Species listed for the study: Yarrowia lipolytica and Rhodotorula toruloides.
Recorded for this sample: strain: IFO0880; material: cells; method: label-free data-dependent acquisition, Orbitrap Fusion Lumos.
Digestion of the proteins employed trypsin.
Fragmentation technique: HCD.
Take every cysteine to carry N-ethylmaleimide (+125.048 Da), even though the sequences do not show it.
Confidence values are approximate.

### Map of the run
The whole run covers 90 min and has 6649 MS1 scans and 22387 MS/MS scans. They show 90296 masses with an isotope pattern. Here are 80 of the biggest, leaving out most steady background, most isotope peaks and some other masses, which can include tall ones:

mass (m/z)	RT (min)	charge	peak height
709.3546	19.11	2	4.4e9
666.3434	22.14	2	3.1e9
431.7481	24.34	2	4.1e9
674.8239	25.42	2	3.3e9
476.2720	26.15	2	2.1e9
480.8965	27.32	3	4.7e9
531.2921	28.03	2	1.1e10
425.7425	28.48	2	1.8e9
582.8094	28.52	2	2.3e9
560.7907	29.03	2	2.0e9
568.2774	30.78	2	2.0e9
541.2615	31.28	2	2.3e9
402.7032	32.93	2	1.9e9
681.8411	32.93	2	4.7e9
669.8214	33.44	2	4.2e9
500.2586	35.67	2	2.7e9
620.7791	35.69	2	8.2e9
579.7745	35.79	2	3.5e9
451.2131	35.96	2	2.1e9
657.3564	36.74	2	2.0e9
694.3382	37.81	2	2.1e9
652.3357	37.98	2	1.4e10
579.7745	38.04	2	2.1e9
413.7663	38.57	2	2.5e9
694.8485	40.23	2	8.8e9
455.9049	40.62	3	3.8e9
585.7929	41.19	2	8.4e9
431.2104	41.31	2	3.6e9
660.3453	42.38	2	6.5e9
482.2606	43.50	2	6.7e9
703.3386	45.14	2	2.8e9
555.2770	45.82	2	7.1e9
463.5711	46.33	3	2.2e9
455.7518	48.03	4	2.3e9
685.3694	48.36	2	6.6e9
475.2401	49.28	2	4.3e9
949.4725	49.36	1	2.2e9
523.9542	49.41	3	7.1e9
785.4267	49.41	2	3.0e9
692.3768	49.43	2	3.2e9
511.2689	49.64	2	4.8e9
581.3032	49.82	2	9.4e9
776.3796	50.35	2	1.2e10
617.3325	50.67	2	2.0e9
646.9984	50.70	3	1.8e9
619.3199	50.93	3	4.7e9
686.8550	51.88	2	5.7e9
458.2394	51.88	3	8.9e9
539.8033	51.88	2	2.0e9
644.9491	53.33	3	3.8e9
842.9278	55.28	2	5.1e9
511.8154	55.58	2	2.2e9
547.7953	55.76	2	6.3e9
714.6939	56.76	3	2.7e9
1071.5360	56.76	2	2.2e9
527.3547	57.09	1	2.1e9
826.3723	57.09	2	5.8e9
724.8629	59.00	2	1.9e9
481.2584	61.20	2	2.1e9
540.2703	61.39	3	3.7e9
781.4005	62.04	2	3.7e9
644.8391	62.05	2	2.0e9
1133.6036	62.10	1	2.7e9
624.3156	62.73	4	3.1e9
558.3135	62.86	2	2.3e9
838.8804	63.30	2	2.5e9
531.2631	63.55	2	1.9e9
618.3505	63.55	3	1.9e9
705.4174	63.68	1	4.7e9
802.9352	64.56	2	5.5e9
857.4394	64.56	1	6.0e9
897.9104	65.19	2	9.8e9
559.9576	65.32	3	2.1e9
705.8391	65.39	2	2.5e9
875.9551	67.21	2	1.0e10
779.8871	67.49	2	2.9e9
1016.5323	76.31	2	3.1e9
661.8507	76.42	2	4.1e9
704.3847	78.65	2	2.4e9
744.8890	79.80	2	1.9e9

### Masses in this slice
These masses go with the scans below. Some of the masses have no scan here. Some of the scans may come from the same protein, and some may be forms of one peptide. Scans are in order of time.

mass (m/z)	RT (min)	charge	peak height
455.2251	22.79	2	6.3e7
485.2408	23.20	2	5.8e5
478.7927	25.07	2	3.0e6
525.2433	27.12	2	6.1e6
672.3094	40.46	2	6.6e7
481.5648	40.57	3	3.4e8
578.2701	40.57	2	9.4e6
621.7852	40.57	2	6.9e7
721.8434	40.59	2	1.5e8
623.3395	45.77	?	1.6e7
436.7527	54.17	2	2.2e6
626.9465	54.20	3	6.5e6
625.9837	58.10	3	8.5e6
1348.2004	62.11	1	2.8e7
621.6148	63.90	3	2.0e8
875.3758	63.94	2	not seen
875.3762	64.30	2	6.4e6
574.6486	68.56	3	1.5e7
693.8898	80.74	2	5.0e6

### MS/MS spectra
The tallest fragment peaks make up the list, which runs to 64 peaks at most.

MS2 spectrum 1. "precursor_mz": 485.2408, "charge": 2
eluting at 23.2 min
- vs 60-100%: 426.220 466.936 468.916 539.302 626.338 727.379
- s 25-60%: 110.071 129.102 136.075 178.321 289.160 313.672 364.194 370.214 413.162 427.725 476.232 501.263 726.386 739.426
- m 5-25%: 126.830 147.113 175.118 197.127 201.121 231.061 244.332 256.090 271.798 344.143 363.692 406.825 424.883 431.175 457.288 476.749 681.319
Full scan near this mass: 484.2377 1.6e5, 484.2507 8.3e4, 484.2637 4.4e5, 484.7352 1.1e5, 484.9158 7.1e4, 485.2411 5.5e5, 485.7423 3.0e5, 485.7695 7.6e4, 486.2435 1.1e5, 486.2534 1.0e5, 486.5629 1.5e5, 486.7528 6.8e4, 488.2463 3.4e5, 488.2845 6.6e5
Ion assignments: 175.12 is y1+ +R, 289.16 is y3+ +GG, 426.22 is y4+ +H, 539.30 is y5+ +L, 626.34 is y6+ +S, 313.67 is y6++, 739.43 is y7+ +L, 370.21 is y7++, 427.73 is y8++ +D, 231.06 is b2+ +DD, 344.14 is b3+ +L, 431.18 is b4+ +S, 681.32 is b6+ +LH, 413.16 is b4-H2O+, 476.23 is precursor-H2O++, 201.12 is int LS, 110.07 is imm. H
First choice: DDLSLHGGR
How sure: almost certain
Other candidates: none in contention
Protein: Mesa protein (FGENESH: predicted gene_2.238, A0A0K3C8L6)

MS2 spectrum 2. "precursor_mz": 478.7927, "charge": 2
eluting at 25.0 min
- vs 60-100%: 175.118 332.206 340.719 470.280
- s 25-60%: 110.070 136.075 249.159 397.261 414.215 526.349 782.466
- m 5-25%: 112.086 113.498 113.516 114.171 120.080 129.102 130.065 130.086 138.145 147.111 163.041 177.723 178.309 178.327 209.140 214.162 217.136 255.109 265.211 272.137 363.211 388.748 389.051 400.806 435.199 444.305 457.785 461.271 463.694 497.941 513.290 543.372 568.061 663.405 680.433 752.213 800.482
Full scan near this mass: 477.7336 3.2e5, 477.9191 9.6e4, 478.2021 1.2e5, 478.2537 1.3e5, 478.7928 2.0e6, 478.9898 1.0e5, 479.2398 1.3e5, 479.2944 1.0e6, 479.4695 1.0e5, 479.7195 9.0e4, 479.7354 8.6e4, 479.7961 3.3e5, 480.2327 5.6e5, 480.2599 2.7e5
Ion assignments: nothing assigned
First choice: not identified

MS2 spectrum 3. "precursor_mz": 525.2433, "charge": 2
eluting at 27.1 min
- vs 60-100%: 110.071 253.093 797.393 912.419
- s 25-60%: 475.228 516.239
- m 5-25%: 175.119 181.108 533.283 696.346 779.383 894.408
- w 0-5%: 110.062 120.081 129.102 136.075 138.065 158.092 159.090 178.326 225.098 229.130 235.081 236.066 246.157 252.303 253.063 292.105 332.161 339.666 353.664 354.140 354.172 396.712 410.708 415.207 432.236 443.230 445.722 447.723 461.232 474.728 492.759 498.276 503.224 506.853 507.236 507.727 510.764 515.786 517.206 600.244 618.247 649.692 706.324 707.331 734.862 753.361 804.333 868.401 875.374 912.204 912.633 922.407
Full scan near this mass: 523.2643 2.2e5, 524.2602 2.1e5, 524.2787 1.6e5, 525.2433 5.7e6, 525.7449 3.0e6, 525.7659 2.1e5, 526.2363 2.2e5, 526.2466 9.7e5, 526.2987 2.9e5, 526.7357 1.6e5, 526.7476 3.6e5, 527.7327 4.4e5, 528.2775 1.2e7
Ion assignments: 175.12 is y1+ +R, 246.16 is y2+ +A, 432.24 is y3+ +W, 533.28 is y4+ +T, 696.35 is y5+ +Y, 797.39 is y6+ +T, 912.42 is y7+ +D, 253.09 is b2+ +HD, 354.14 is b3+ +T, 517.21 is b4+ +Y, 618.25 is b5+ +T, 804.33 is b6+ +W, 875.37 is b7+ +A, 158.09 is y1-NH3+, 229.13 is y2-NH3+, 415.21 is y3-NH3+, 779.38 is y6-H2O+, 894.41 is y7-H2O+, 235.08 is b2-H2O+, 600.24 is b5-H2O+, 225.10 is a2+, 516.24 is precursor-H2O++, 110.07 is imm. H, 136.08 is imm. Y, 159.09 is imm. W
First choice: HDTYTWAR
How sure: almost certain
Other candidates: none in contention
Protein: BY PROTMAP: gi|472587983|gb|EMS25479.1| protein tyrosine phosphatase [Rhodosporidium toruloides NP11] gi|647401514|emb|CDR47804.1| RHTO0S15e02190g1_1 [Rhodosporidium toruloides] (FGENESH: predicted gene_7.443, A0A0K3CHT2)

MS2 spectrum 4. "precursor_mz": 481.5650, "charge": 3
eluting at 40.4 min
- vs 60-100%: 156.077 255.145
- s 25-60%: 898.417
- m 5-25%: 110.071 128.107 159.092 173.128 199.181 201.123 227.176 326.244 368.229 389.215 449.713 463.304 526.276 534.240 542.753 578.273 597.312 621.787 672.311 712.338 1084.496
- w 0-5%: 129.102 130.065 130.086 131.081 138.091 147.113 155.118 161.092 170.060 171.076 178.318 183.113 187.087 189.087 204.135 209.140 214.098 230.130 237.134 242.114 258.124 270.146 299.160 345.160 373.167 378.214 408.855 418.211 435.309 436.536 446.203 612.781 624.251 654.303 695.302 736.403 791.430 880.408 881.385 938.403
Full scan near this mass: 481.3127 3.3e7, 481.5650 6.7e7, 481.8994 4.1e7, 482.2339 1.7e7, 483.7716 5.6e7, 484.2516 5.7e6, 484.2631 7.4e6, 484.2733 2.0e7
Ion assignments: 147.11 is y1+ +K, 204.14 is y2+ +G, 138.09 is y3++ +A, 389.22 is y4+ +N, 526.28 is y5+ +H, 597.31 is y6+ +A, 299.16 is y6++, 712.34 is y7+ +D, 898.42 is y8+ +W, 449.71 is y8++, 1084.50 is y9+ +W, 542.75 is y9++, 578.27 is y10++ +A, 621.79 is y11++ +S, 672.31 is y12++ +T, 201.12 is b2+ +VT, 129.10 is y1-H2O+, 130.09 is y1-NH3+, 880.41 is y8-H2O+, 881.39 is y8-NH3+, 534.24 is y9-NH3++, 612.78 is y11-H2O++, 183.11 is b2-H2O+, 270.15 is b3-H2O+, 173.13 is a2+, 161.09 is int TS-CO, 171.08 is int TS-H2O, 189.09 is int TS, 230.13 is int AW-CO, 258.12 is int AW, 373.17 is int WW, 446.20 is int TSAW, 110.07 is imm. H, 159.09 is imm. W
First choice: VTSAWWDAHNAGK
How sure: almost certain
Other candidates: none in contention
Protein: Complex III subunit 9 (RHTO0S_07e04324g, A0A061B7D1)

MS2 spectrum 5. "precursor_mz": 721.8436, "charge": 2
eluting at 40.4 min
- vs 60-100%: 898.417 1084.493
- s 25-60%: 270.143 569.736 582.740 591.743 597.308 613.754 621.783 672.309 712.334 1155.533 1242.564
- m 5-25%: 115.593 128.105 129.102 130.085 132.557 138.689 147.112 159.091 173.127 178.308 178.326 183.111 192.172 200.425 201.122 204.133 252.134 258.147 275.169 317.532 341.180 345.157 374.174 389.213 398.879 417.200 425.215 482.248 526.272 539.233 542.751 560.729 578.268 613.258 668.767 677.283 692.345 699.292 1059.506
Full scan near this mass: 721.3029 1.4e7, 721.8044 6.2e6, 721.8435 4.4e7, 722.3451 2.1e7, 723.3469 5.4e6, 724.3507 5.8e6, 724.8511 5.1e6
Same neutral mass as scan 4, at another charge and at about the same time. The peaks in common include that scan's y6+, y7+, y8+, y9+, y9++, y10++, y11++ and y12++.
Ion assignments: 147.11 is y1+ +K, 204.13 is y2+ +G, 275.17 is y3+ +A, 389.21 is y4+ +N, 526.27 is y5+ +H, 597.31 is y6+ +A, 712.33 is y7+ +D, 898.42 is y8+ +W, 1084.49 is y9+ +W, 542.75 is y9++, 1155.53 is y10+ +A, 578.27 is y10++, 1242.56 is y11+ +S, 621.78 is y11++, 672.31 is y12++ +T, 201.12 is b2+ +VT, 129.10 is y1-H2O+, 130.09 is y1-NH3+, 258.15 is y3-NH3+, 183.11 is b2-H2O+, 270.14 is b3-H2O+, 341.18 is b4-H2O+, 173.13 is a2+, 345.16 is int SAW, 159.09 is imm. W
First choice: VTSAWWDAHNAGK
How sure: almost certain
Other candidates: none in contention
Protein: Complex III subunit 9 (RHTO0S_07e04324g, A0A061B7D1)

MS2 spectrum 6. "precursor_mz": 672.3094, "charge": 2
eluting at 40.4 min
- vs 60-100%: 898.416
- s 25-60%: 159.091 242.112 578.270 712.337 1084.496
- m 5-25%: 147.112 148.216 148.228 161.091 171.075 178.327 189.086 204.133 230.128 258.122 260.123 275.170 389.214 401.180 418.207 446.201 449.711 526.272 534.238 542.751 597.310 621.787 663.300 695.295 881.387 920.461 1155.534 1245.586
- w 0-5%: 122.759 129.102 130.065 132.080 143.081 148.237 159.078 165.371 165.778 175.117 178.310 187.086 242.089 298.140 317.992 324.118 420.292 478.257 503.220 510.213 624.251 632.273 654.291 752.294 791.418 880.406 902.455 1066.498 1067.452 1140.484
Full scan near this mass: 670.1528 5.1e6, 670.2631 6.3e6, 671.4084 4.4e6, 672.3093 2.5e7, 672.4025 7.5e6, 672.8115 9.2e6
Against scan 5, the neutral mass is about 99.07 Da lighter. The peaks in common include that scan's y6+, y7+, y8+, y9+, y9++, y10+, y10++ and y11++.
Ion assignments: 147.11 is y1+ +K, 204.13 is y2+ +G, 275.17 is y3+ +A, 389.21 is y4+ +N, 526.27 is y5+ +H, 597.31 is y6+ +A, 712.34 is y7+ +D, 898.42 is y8+ +W, 449.71 is y8++, 1084.50 is y9+ +W, 542.75 is y9++, 1155.53 is y10+ +A, 578.27 is y10++, 621.79 is y11++ +S, 189.09 is b2+ +TS, 260.12 is b3+ +A, 446.20 is b4+ +W, 1140.48 is b10+, 129.10 is y1-H2O+, 880.41 is y8-H2O+, 881.39 is y8-NH3+, 534.24 is y9-NH3++, 171.08 is b2-H2O+, 242.11 is b3-H2O+, 161.09 is a2+, 418.21 is a4+, 663.30 is precursor-H2O++, 159.08 is int SA, 230.13 is int AW-CO, 258.12 is int AW, 159.09 is imm. W
First choice: TSAWWDAHNAGK
How sure: almost certain
Other candidates: none in contention
Protein: Complex III subunit 9 (RHTO0S_07e04324g, A0A061B7D1)

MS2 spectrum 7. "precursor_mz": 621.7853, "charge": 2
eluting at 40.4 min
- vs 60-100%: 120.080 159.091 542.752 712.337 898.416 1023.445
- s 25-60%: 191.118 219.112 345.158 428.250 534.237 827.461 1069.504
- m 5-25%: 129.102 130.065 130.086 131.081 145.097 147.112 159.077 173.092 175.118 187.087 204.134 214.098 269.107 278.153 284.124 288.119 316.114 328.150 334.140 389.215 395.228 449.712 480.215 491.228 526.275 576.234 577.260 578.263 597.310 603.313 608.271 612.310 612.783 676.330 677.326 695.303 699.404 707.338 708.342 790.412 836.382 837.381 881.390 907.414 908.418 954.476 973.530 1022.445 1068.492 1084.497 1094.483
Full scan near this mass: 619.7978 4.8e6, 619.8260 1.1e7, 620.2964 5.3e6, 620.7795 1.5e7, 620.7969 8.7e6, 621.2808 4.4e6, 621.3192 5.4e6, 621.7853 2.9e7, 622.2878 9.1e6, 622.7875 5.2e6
Compared with scan 6, this peptide measures about 101.05 Da lighter. Shared peaks include scan 6's y4+, y5+, y6+, y7+, y8+, y8++, y9+ and y9++. Moved by the same mass: scan 6's b3+ to 159.08 (b2+ here), b4+ to 345.16 (b3+ here).
Ion assignments: 147.11 is y1+ +K, 204.13 is y2+ +G, 389.22 is y4+ +NA, 526.28 is y5+ +H, 597.31 is y6+ +A, 712.34 is y7+ +D, 898.42 is y8+ +W, 449.71 is y8++, 1084.50 is y9+ +W, 542.75 is y9++, 159.08 is b2+ +SA, 345.16 is b3+ +W, 129.10 is y1-H2O+, 130.09 is y1-NH3+, 881.39 is y8-NH3+, 534.24 is y9-NH3++, 131.08 is a2+, 612.78 is precursor-H2O++, 159.09 is imm. W
First choice: SAWWDAHNAGK
How sure: almost certain
Other candidates: none in contention
Protein: Complex III subunit 9 (RHTO0S_07e04324g, A0A061B7D1)

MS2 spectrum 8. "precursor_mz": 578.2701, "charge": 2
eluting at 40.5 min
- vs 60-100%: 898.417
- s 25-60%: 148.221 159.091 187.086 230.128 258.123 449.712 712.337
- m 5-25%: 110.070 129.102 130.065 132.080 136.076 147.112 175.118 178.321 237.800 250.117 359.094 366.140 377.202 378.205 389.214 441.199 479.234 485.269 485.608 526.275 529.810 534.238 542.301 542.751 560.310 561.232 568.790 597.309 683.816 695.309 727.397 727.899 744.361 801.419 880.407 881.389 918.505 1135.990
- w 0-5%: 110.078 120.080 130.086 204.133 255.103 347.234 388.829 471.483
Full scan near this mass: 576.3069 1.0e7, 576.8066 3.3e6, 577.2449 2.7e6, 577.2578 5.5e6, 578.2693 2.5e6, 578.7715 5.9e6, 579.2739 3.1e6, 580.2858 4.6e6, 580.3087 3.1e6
Compared with scan 7, this peptide measures about 87.03 Da lighter. The two peak together, so the shorter may have broken off the longer in the ion source. Shared peaks include scan 7's y2+, y4+, y5+, y6+, y7+, y8+, y8++ and y9++. Moved by the same mass: scan 7's b3+ to 258.12 (b2+ here).
Ion assignments: 147.11 is y1+ +K, 204.13 is y2+ +G, 389.21 is y4+ +NA, 526.28 is y5+ +H, 597.31 is y6+ +A, 712.34 is y7+ +D, 898.42 is y8+ +W, 449.71 is y8++, 542.75 is y9++ +W, 258.12 is b2+ +AW, 129.10 is y1-H2O+, 130.09 is y1-NH3+, 695.31 is y7-NH3+, 880.41 is y8-H2O+, 881.39 is y8-NH3+, 441.20 is y8-NH3++, 534.24 is y9-NH3++, 230.13 is a2+, 110.07 is imm. H, 159.09 is imm. W
First choice: AWWDAHNAGK
How sure: almost certain
Other candidates: none in contention
Protein: Complex III subunit 9 (RHTO0S_07e04324g, A0A061B7D1)

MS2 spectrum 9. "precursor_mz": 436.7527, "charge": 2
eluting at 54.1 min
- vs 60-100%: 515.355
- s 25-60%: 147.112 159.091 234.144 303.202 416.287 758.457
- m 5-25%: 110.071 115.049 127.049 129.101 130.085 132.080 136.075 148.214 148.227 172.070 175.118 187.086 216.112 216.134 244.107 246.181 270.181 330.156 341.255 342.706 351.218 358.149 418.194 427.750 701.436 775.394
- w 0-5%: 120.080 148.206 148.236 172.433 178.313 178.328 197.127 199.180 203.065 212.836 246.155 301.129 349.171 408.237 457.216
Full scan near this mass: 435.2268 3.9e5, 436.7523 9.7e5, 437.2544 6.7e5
Ion assignments: 147.11 is y1+ +K, 246.18 is y2+ +V, 303.20 is y3+ +G, 416.29 is y4+ +L, 515.36 is y5+ +V, 701.44 is y6+ +W, 351.22 is y6++, 758.46 is y7+ +G, 408.24 is y8++ +G, 115.05 is b2+ +GG, 172.07 is b3+ +G, 358.15 is b4+ +W, 457.22 is b5+ +V, 129.10 is y1-H2O+, 130.09 is y1-NH3+, 342.71 is y6-NH3++, 330.16 is a4+, 427.75 is precursor-H2O++, 216.11 is int GW-CO, 244.11 is int GW, 270.18 is int VLG, 301.13 is int GGW, 159.09 is imm. W
First choice: GGGWVLGVK
How sure: almost certain
Other candidates: none in contention
Protein: CCR4-NOT transcriptional complex subunit CAF120 (Rt10032_c02g0962, A0A511KAB9)

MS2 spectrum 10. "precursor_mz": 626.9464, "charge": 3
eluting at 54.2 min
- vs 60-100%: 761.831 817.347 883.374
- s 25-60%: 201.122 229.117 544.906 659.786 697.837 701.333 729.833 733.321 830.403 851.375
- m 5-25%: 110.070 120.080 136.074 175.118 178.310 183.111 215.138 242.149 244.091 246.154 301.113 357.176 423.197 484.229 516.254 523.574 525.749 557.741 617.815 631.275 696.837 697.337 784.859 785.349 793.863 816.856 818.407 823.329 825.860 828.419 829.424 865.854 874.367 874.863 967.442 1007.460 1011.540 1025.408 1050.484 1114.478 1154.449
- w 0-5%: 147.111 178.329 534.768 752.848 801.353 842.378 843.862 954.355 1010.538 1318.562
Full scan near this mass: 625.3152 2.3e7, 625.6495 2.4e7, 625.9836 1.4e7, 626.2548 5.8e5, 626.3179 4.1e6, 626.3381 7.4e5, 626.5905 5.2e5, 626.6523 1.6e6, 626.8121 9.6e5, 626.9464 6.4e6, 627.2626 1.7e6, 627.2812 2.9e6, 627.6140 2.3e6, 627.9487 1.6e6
Ion assignments: 175.12 is y1+ +R, 516.25 is y3+ +CI, 701.33 is y5+ +GQ, 967.44 is y7+ +HE, 484.23 is y7++, 1114.48 is y8+ +M[+15.9949], 557.74 is y8++, 631.28 is y9++ +F, 1318.56 is y10+ +G, 659.79 is y10++, 733.32 is y11++ +F, 761.83 is y12++ +G, 825.86 is y13++ +Q, 883.37 is y14++ +D, 229.12 is b2+ +ID, 357.18 is b3+ +Q, 1050.48 is y8-CH4SO+, 729.83 is y12-CH4SO++, 793.86 is y13-CH4SO++, 816.86 is y13-H2O++, 817.35 is y13-NH3++, 851.38 is y14-CH4SO++, 874.37 is y14-H2O++, 874.86 is y14-NH3++, 843.86 is b14-H2O++, 201.12 is a2+, 244.09 is int DQ, 301.11 is int DQG, 110.07 is imm. H, 120.08 is imm. F
First choice: IDQGFGFM[+15.9949]HEGQCIR
How sure: almost certain
Other candidates: none in contention
Protein: S-(hydroxymethyl)glutathione dehydrogenase (RHTO0S_08e01442g, A0A061B927)

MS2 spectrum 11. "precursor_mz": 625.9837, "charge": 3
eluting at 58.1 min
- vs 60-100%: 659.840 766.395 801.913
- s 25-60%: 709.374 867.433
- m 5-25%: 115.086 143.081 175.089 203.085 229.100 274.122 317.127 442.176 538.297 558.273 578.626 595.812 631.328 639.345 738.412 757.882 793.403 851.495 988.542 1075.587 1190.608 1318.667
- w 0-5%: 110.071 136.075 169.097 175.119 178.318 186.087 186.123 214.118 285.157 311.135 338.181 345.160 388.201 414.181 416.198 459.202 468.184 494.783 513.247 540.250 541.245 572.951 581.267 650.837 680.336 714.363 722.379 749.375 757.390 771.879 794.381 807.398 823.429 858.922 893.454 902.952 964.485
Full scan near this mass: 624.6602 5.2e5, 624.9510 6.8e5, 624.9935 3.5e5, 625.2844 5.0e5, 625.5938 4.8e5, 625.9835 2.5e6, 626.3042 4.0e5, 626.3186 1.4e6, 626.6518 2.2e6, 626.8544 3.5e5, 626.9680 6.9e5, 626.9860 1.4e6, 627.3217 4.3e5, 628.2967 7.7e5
Ion assignments: 175.12 is y1+ +R, 338.18 is y2+ +Y, 639.35 is y5+ +STL, 738.41 is y6+ +V, 851.50 is y7+ +L, 494.78 is y8++ +H, 1075.59 is y9+ +S, 538.30 is y9++, 1190.61 is y10+ +D, 595.81 is y10++, 631.33 is y11++ +A, 1318.67 is y12+ +G, 659.84 is y12++, 709.37 is y13++ +V, 766.40 is y14++ +N, 801.91 is y15++ +A, 867.43 is y16++ +M, 578.63 is y16+++, 902.95 is y17++ +A, 143.08 is b2+ +AA, 274.12 is b3+ +M, 345.16 is b4+ +A, 459.20 is b5+ +N, 558.27 is b6+ +V, 650.84 is y12-H2O++, 757.39 is y14-H2O++, 757.88 is y14-NH3++, 793.40 is y15-NH3++, 858.92 is y16-NH3++, 442.18 is b5-NH3+, 541.25 is b6-NH3+, 115.09 is a2+, 175.09 is int AM-CO, 186.09 is int AN, 186.12 is int NV-CO, 203.09 is int AM, 214.12 is int NV, 285.16 is int ANV, 317.13 is int MAN, 416.20 is int MANV, 110.07 is imm. H, 136.08 is imm. Y
First choice: AAMANVGADSHLVSTLYR
How sure: almost certain
Other candidates: none in contention
Protein: CID domain-containing protein (AAT19DRAFT_16370, A0A2T0A3B2)

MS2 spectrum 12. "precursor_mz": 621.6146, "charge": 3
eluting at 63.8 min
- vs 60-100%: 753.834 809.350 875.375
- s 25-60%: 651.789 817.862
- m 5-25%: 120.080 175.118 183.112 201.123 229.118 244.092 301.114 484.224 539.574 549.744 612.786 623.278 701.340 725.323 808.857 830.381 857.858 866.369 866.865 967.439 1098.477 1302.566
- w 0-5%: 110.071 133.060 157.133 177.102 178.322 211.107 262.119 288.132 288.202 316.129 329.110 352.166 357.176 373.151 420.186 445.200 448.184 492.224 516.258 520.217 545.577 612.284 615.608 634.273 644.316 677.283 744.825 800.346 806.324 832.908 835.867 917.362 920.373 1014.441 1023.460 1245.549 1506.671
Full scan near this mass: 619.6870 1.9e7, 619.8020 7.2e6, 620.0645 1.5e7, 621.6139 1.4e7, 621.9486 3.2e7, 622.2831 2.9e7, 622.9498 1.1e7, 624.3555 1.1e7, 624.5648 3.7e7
Relative to scan 10, this peptide measures about 16.00 Da lighter. Recurring here: that scan's b2+, b3+, y1+, y3+, y5+, y7+ and y7++. Shifted by that mass, divided by the ion's charge: scan 10's y8+ to 1098.48, y8++ to 549.74, y9++ to 623.28, y10+ to 1302.57, y10++ to 651.79.
Ion assignments: 175.12 is y1+ +R, 288.20 is y2+ +I, 516.26 is y3+ +C, 644.32 is y4+ +Q, 701.34 is y5+ +G, 830.38 is y6+ +E, 967.44 is y7+ +H, 484.22 is y7++, 1098.48 is y8+ +M, 549.74 is y8++, 1245.55 is y9+ +F, 623.28 is y9++, 1302.57 is y10+ +G, 651.79 is y10++, 725.32 is y11++ +F, 1506.67 is y12+ +G, 753.83 is y12++, 817.86 is y13++ +Q, 545.58 is y13+++, 875.38 is y14++ +D, 229.12 is b2+ +ID, 357.18 is b3+ +Q, 744.83 is y12-H2O++, 808.86 is y13-H2O++, 809.35 is y13-NH3++, 866.37 is y14-H2O++, 866.87 is y14-NH3++, 211.11 is b2-H2O+, 201.12 is a2+, 615.61 is precursor-H2O+++, 244.09 is int DQ, 262.12 is int GFG, 301.11 is int DQG, 352.17 is int FGF, 448.18 is int DQGF, 110.07 is imm. H, 120.08 is imm. F
First choice: IDQGFGFMHEGQCIR
How sure: almost certain
Other candidates: none in contention
Protein: S-(hydroxymethyl)glutathione dehydrogenase (RHTO0S_08e01442g, A0A061B927)

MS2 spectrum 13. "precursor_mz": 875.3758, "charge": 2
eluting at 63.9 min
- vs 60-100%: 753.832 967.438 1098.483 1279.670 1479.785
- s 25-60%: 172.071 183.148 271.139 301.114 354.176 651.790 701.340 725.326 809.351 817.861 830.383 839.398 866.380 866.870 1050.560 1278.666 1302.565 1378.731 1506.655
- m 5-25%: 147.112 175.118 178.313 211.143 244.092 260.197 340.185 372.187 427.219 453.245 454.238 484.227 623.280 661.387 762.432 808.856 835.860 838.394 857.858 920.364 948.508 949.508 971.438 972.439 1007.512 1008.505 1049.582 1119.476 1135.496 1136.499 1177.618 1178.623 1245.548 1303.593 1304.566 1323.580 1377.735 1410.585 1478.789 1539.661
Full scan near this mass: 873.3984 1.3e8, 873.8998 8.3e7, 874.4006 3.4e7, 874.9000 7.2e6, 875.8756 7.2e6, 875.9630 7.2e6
Relative to scan 12, this peptide measures about 113.08 Da lighter. Shared peaks include scan 12's y9+, y9++, y10+, y10++, y11++, y12+, y12++ and y13++. Moved by the same mass: scan 12's b3+ to 244.09 (b2+ here).
Ion assignments: 175.12 is y1+ +R, 701.34 is y5+, 830.38 is y6+ +E, 967.44 is y7+ +H, 484.23 is y7++, 1098.48 is y8+ +M, 1245.55 is y9+ +F, 623.28 is y9++, 1302.57 is y10+ +G, 651.79 is y10++, 725.33 is y11++ +F, 1506.66 is y12+ +G, 753.83 is y12++, 817.86 is y13++ +Q, 244.09 is b2+ +DQ, 301.11 is b3+ +G, 920.36 is b8+, 808.86 is y13-H2O++, 809.35 is y13-NH3++, 866.38 is precursor-H2O++, 866.87 is precursor-NH3++
First choice: DQGFGFMHEGQCIR
How sure: almost certain
Other candidates: none in contention
Protein: S-(hydroxymethyl)glutathione dehydrogenase (RHTO0S_08e01442g, A0A061B927)

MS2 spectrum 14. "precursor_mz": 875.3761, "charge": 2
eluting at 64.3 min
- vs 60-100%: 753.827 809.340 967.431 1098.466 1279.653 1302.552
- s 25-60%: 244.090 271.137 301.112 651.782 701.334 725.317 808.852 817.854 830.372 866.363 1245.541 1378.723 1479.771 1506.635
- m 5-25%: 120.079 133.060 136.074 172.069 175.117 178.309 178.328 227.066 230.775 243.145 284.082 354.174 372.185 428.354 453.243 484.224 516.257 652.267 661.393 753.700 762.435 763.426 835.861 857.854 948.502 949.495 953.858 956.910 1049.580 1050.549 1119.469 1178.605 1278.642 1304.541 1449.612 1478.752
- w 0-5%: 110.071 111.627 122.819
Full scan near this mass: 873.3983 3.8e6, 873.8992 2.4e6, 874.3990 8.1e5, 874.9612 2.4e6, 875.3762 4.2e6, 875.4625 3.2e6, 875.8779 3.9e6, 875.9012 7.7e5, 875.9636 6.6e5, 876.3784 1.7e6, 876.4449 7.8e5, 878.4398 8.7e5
Same precursor as scan 13 and at about the same time. The peaks in common include scan 13's y8+, y9+, y10+, y10++, y11++, y12+, y12++ and y13++.
Ion assignments: 175.12 is y1+ +R, 516.26 is y3+ +CI, 701.33 is y5+ +GQ, 830.37 is y6+ +E, 967.43 is y7+ +H, 484.22 is y7++, 1098.47 is y8+ +M, 1245.54 is y9+ +F, 1302.55 is y10+ +G, 651.78 is y10++, 1449.61 is y11+ +F, 725.32 is y11++, 1506.64 is y12+ +G, 753.83 is y12++, 817.85 is y13++ +Q, 244.09 is b2+ +DQ, 301.11 is b3+ +G, 652.27 is b6+ +FGF, 808.85 is y13-H2O++, 809.34 is y13-NH3++, 227.07 is b2-NH3+, 284.08 is b3-NH3+, 866.36 is precursor-H2O++, 110.07 is imm. H, 120.08 is imm. F
First choice: DQGFGFMHEGQCIR
How sure: almost certain
Other candidates: none in contention
Protein: S-(hydroxymethyl)glutathione dehydrogenase (RHTO0S_08e01442g, A0A061B927)

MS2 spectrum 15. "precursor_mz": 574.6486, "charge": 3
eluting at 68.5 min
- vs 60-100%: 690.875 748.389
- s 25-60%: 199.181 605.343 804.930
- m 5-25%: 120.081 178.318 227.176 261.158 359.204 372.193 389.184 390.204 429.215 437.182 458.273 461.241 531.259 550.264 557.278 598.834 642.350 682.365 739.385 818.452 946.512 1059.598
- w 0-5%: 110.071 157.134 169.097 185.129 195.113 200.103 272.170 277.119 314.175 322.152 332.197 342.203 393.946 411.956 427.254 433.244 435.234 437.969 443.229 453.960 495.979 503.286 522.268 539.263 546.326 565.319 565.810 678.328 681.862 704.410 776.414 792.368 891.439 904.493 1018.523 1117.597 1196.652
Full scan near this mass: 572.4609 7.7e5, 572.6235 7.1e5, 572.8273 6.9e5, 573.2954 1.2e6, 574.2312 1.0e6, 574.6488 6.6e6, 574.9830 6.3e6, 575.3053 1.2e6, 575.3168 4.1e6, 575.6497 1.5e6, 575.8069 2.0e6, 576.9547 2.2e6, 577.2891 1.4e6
Ion assignments: nothing assigned
First choice: unassigned

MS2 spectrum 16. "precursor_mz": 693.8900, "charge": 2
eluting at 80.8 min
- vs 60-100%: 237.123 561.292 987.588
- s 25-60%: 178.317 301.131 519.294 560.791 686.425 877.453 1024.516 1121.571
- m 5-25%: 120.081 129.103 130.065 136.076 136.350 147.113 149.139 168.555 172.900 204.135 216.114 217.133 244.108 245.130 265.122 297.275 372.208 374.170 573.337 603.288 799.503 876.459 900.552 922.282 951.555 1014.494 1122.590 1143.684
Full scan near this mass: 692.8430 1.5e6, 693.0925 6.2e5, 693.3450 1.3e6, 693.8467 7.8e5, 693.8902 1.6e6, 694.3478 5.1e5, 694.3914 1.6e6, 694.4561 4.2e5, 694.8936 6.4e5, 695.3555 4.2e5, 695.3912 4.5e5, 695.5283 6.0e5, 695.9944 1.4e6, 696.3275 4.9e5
Ion assignments: 147.11 is y1+ +K, 204.14 is y2+ +G, 573.34 is y7+, 686.43 is y8+ +I, 799.50 is y9+ +I, 900.55 is y10+ +T, 987.59 is y11+ +S, 1143.68 is y13+ +GV, 244.11 is b2+ +GW, 301.13 is b3+ +G, 129.10 is y1-H2O+, 216.11 is a2+
First choice: GWGVSTIIGVAAAGK
How sure: almost certain
Other candidates: none in contention
Protein: S-(hydroxymethyl)glutathione dehydrogenase (RHTO0S_08e01442g, A0A061B927)

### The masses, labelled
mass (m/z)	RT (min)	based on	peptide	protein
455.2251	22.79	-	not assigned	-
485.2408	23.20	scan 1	DDLSLHGGR	Mesa protein (A0A0K3C8L6)
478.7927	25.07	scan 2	not assigned	-
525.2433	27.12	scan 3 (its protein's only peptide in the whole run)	HDTYTWAR	BY PROTMAP: gi|472587983|gb|EMS25479.1| protein tyrosine phosphatase [Rhodosporidium toruloides NP11] gi|647401514|emb|CDR47804.1| RHTO0S15e02190g1_1 [Rhodosporidium toruloides] (A0A0K3CHT2) (rests on one peptide)
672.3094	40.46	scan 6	TSAWWDAHNAGK	Complex III subunit 9 (A0A061B7D1)
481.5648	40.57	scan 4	VTSAWWDAHNAGK	Complex III subunit 9 (A0A061B7D1)
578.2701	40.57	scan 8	AWWDAHNAGK	Complex III subunit 9 (A0A061B7D1)
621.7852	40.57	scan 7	SAWWDAHNAGK	Complex III subunit 9 (A0A061B7D1)
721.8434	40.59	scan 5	VTSAWWDAHNAGK	Complex III subunit 9 (A0A061B7D1)
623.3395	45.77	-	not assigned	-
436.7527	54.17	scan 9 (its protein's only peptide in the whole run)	GGGWVLGVK	CCR4-NOT transcriptional complex subunit CAF120 (A0A511KAB9) (rests on one peptide)
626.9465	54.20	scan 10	IDQGFGFM[+15.9949]HEGQCIR	S-(hydroxymethyl)glutathione dehydrogenase (A0A061B927)
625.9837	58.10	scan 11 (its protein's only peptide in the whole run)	AAMANVGADSHLVSTLYR	CID domain-containing protein (A0A2T0A3B2) (rests on one peptide)
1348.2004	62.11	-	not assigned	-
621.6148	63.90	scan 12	IDQGFGFMHEGQCIR	S-(hydroxymethyl)glutathione dehydrogenase (A0A061B927)
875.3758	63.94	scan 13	DQGFGFMHEGQCIR	S-(hydroxymethyl)glutathione dehydrogenase (A0A061B927)
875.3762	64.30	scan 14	DQGFGFMHEGQCIR	S-(hydroxymethyl)glutathione dehydrogenase (A0A061B927)
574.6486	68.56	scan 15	not assigned	-
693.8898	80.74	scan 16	GWGVSTIIGVAAAGK	S-(hydroxymethyl)glutathione dehydrogenase (A0A061B927)

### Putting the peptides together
- Scans 4, 5, 6, 7 and 8: 4 peptides of Complex III subunit 9 (RHTO0S_07e04324g, A0A061B7D1). These scans cover residues 35-47 of its 61 residues.
- Scans 10, 12, 13, 14 and 16: 3 peptides of S-(hydroxymethyl)glutathione dehydrogenase (RHTO0S_08e01442g, A0A061B927). These scans cover residues 290-304 and 360-374 of its 381 residues.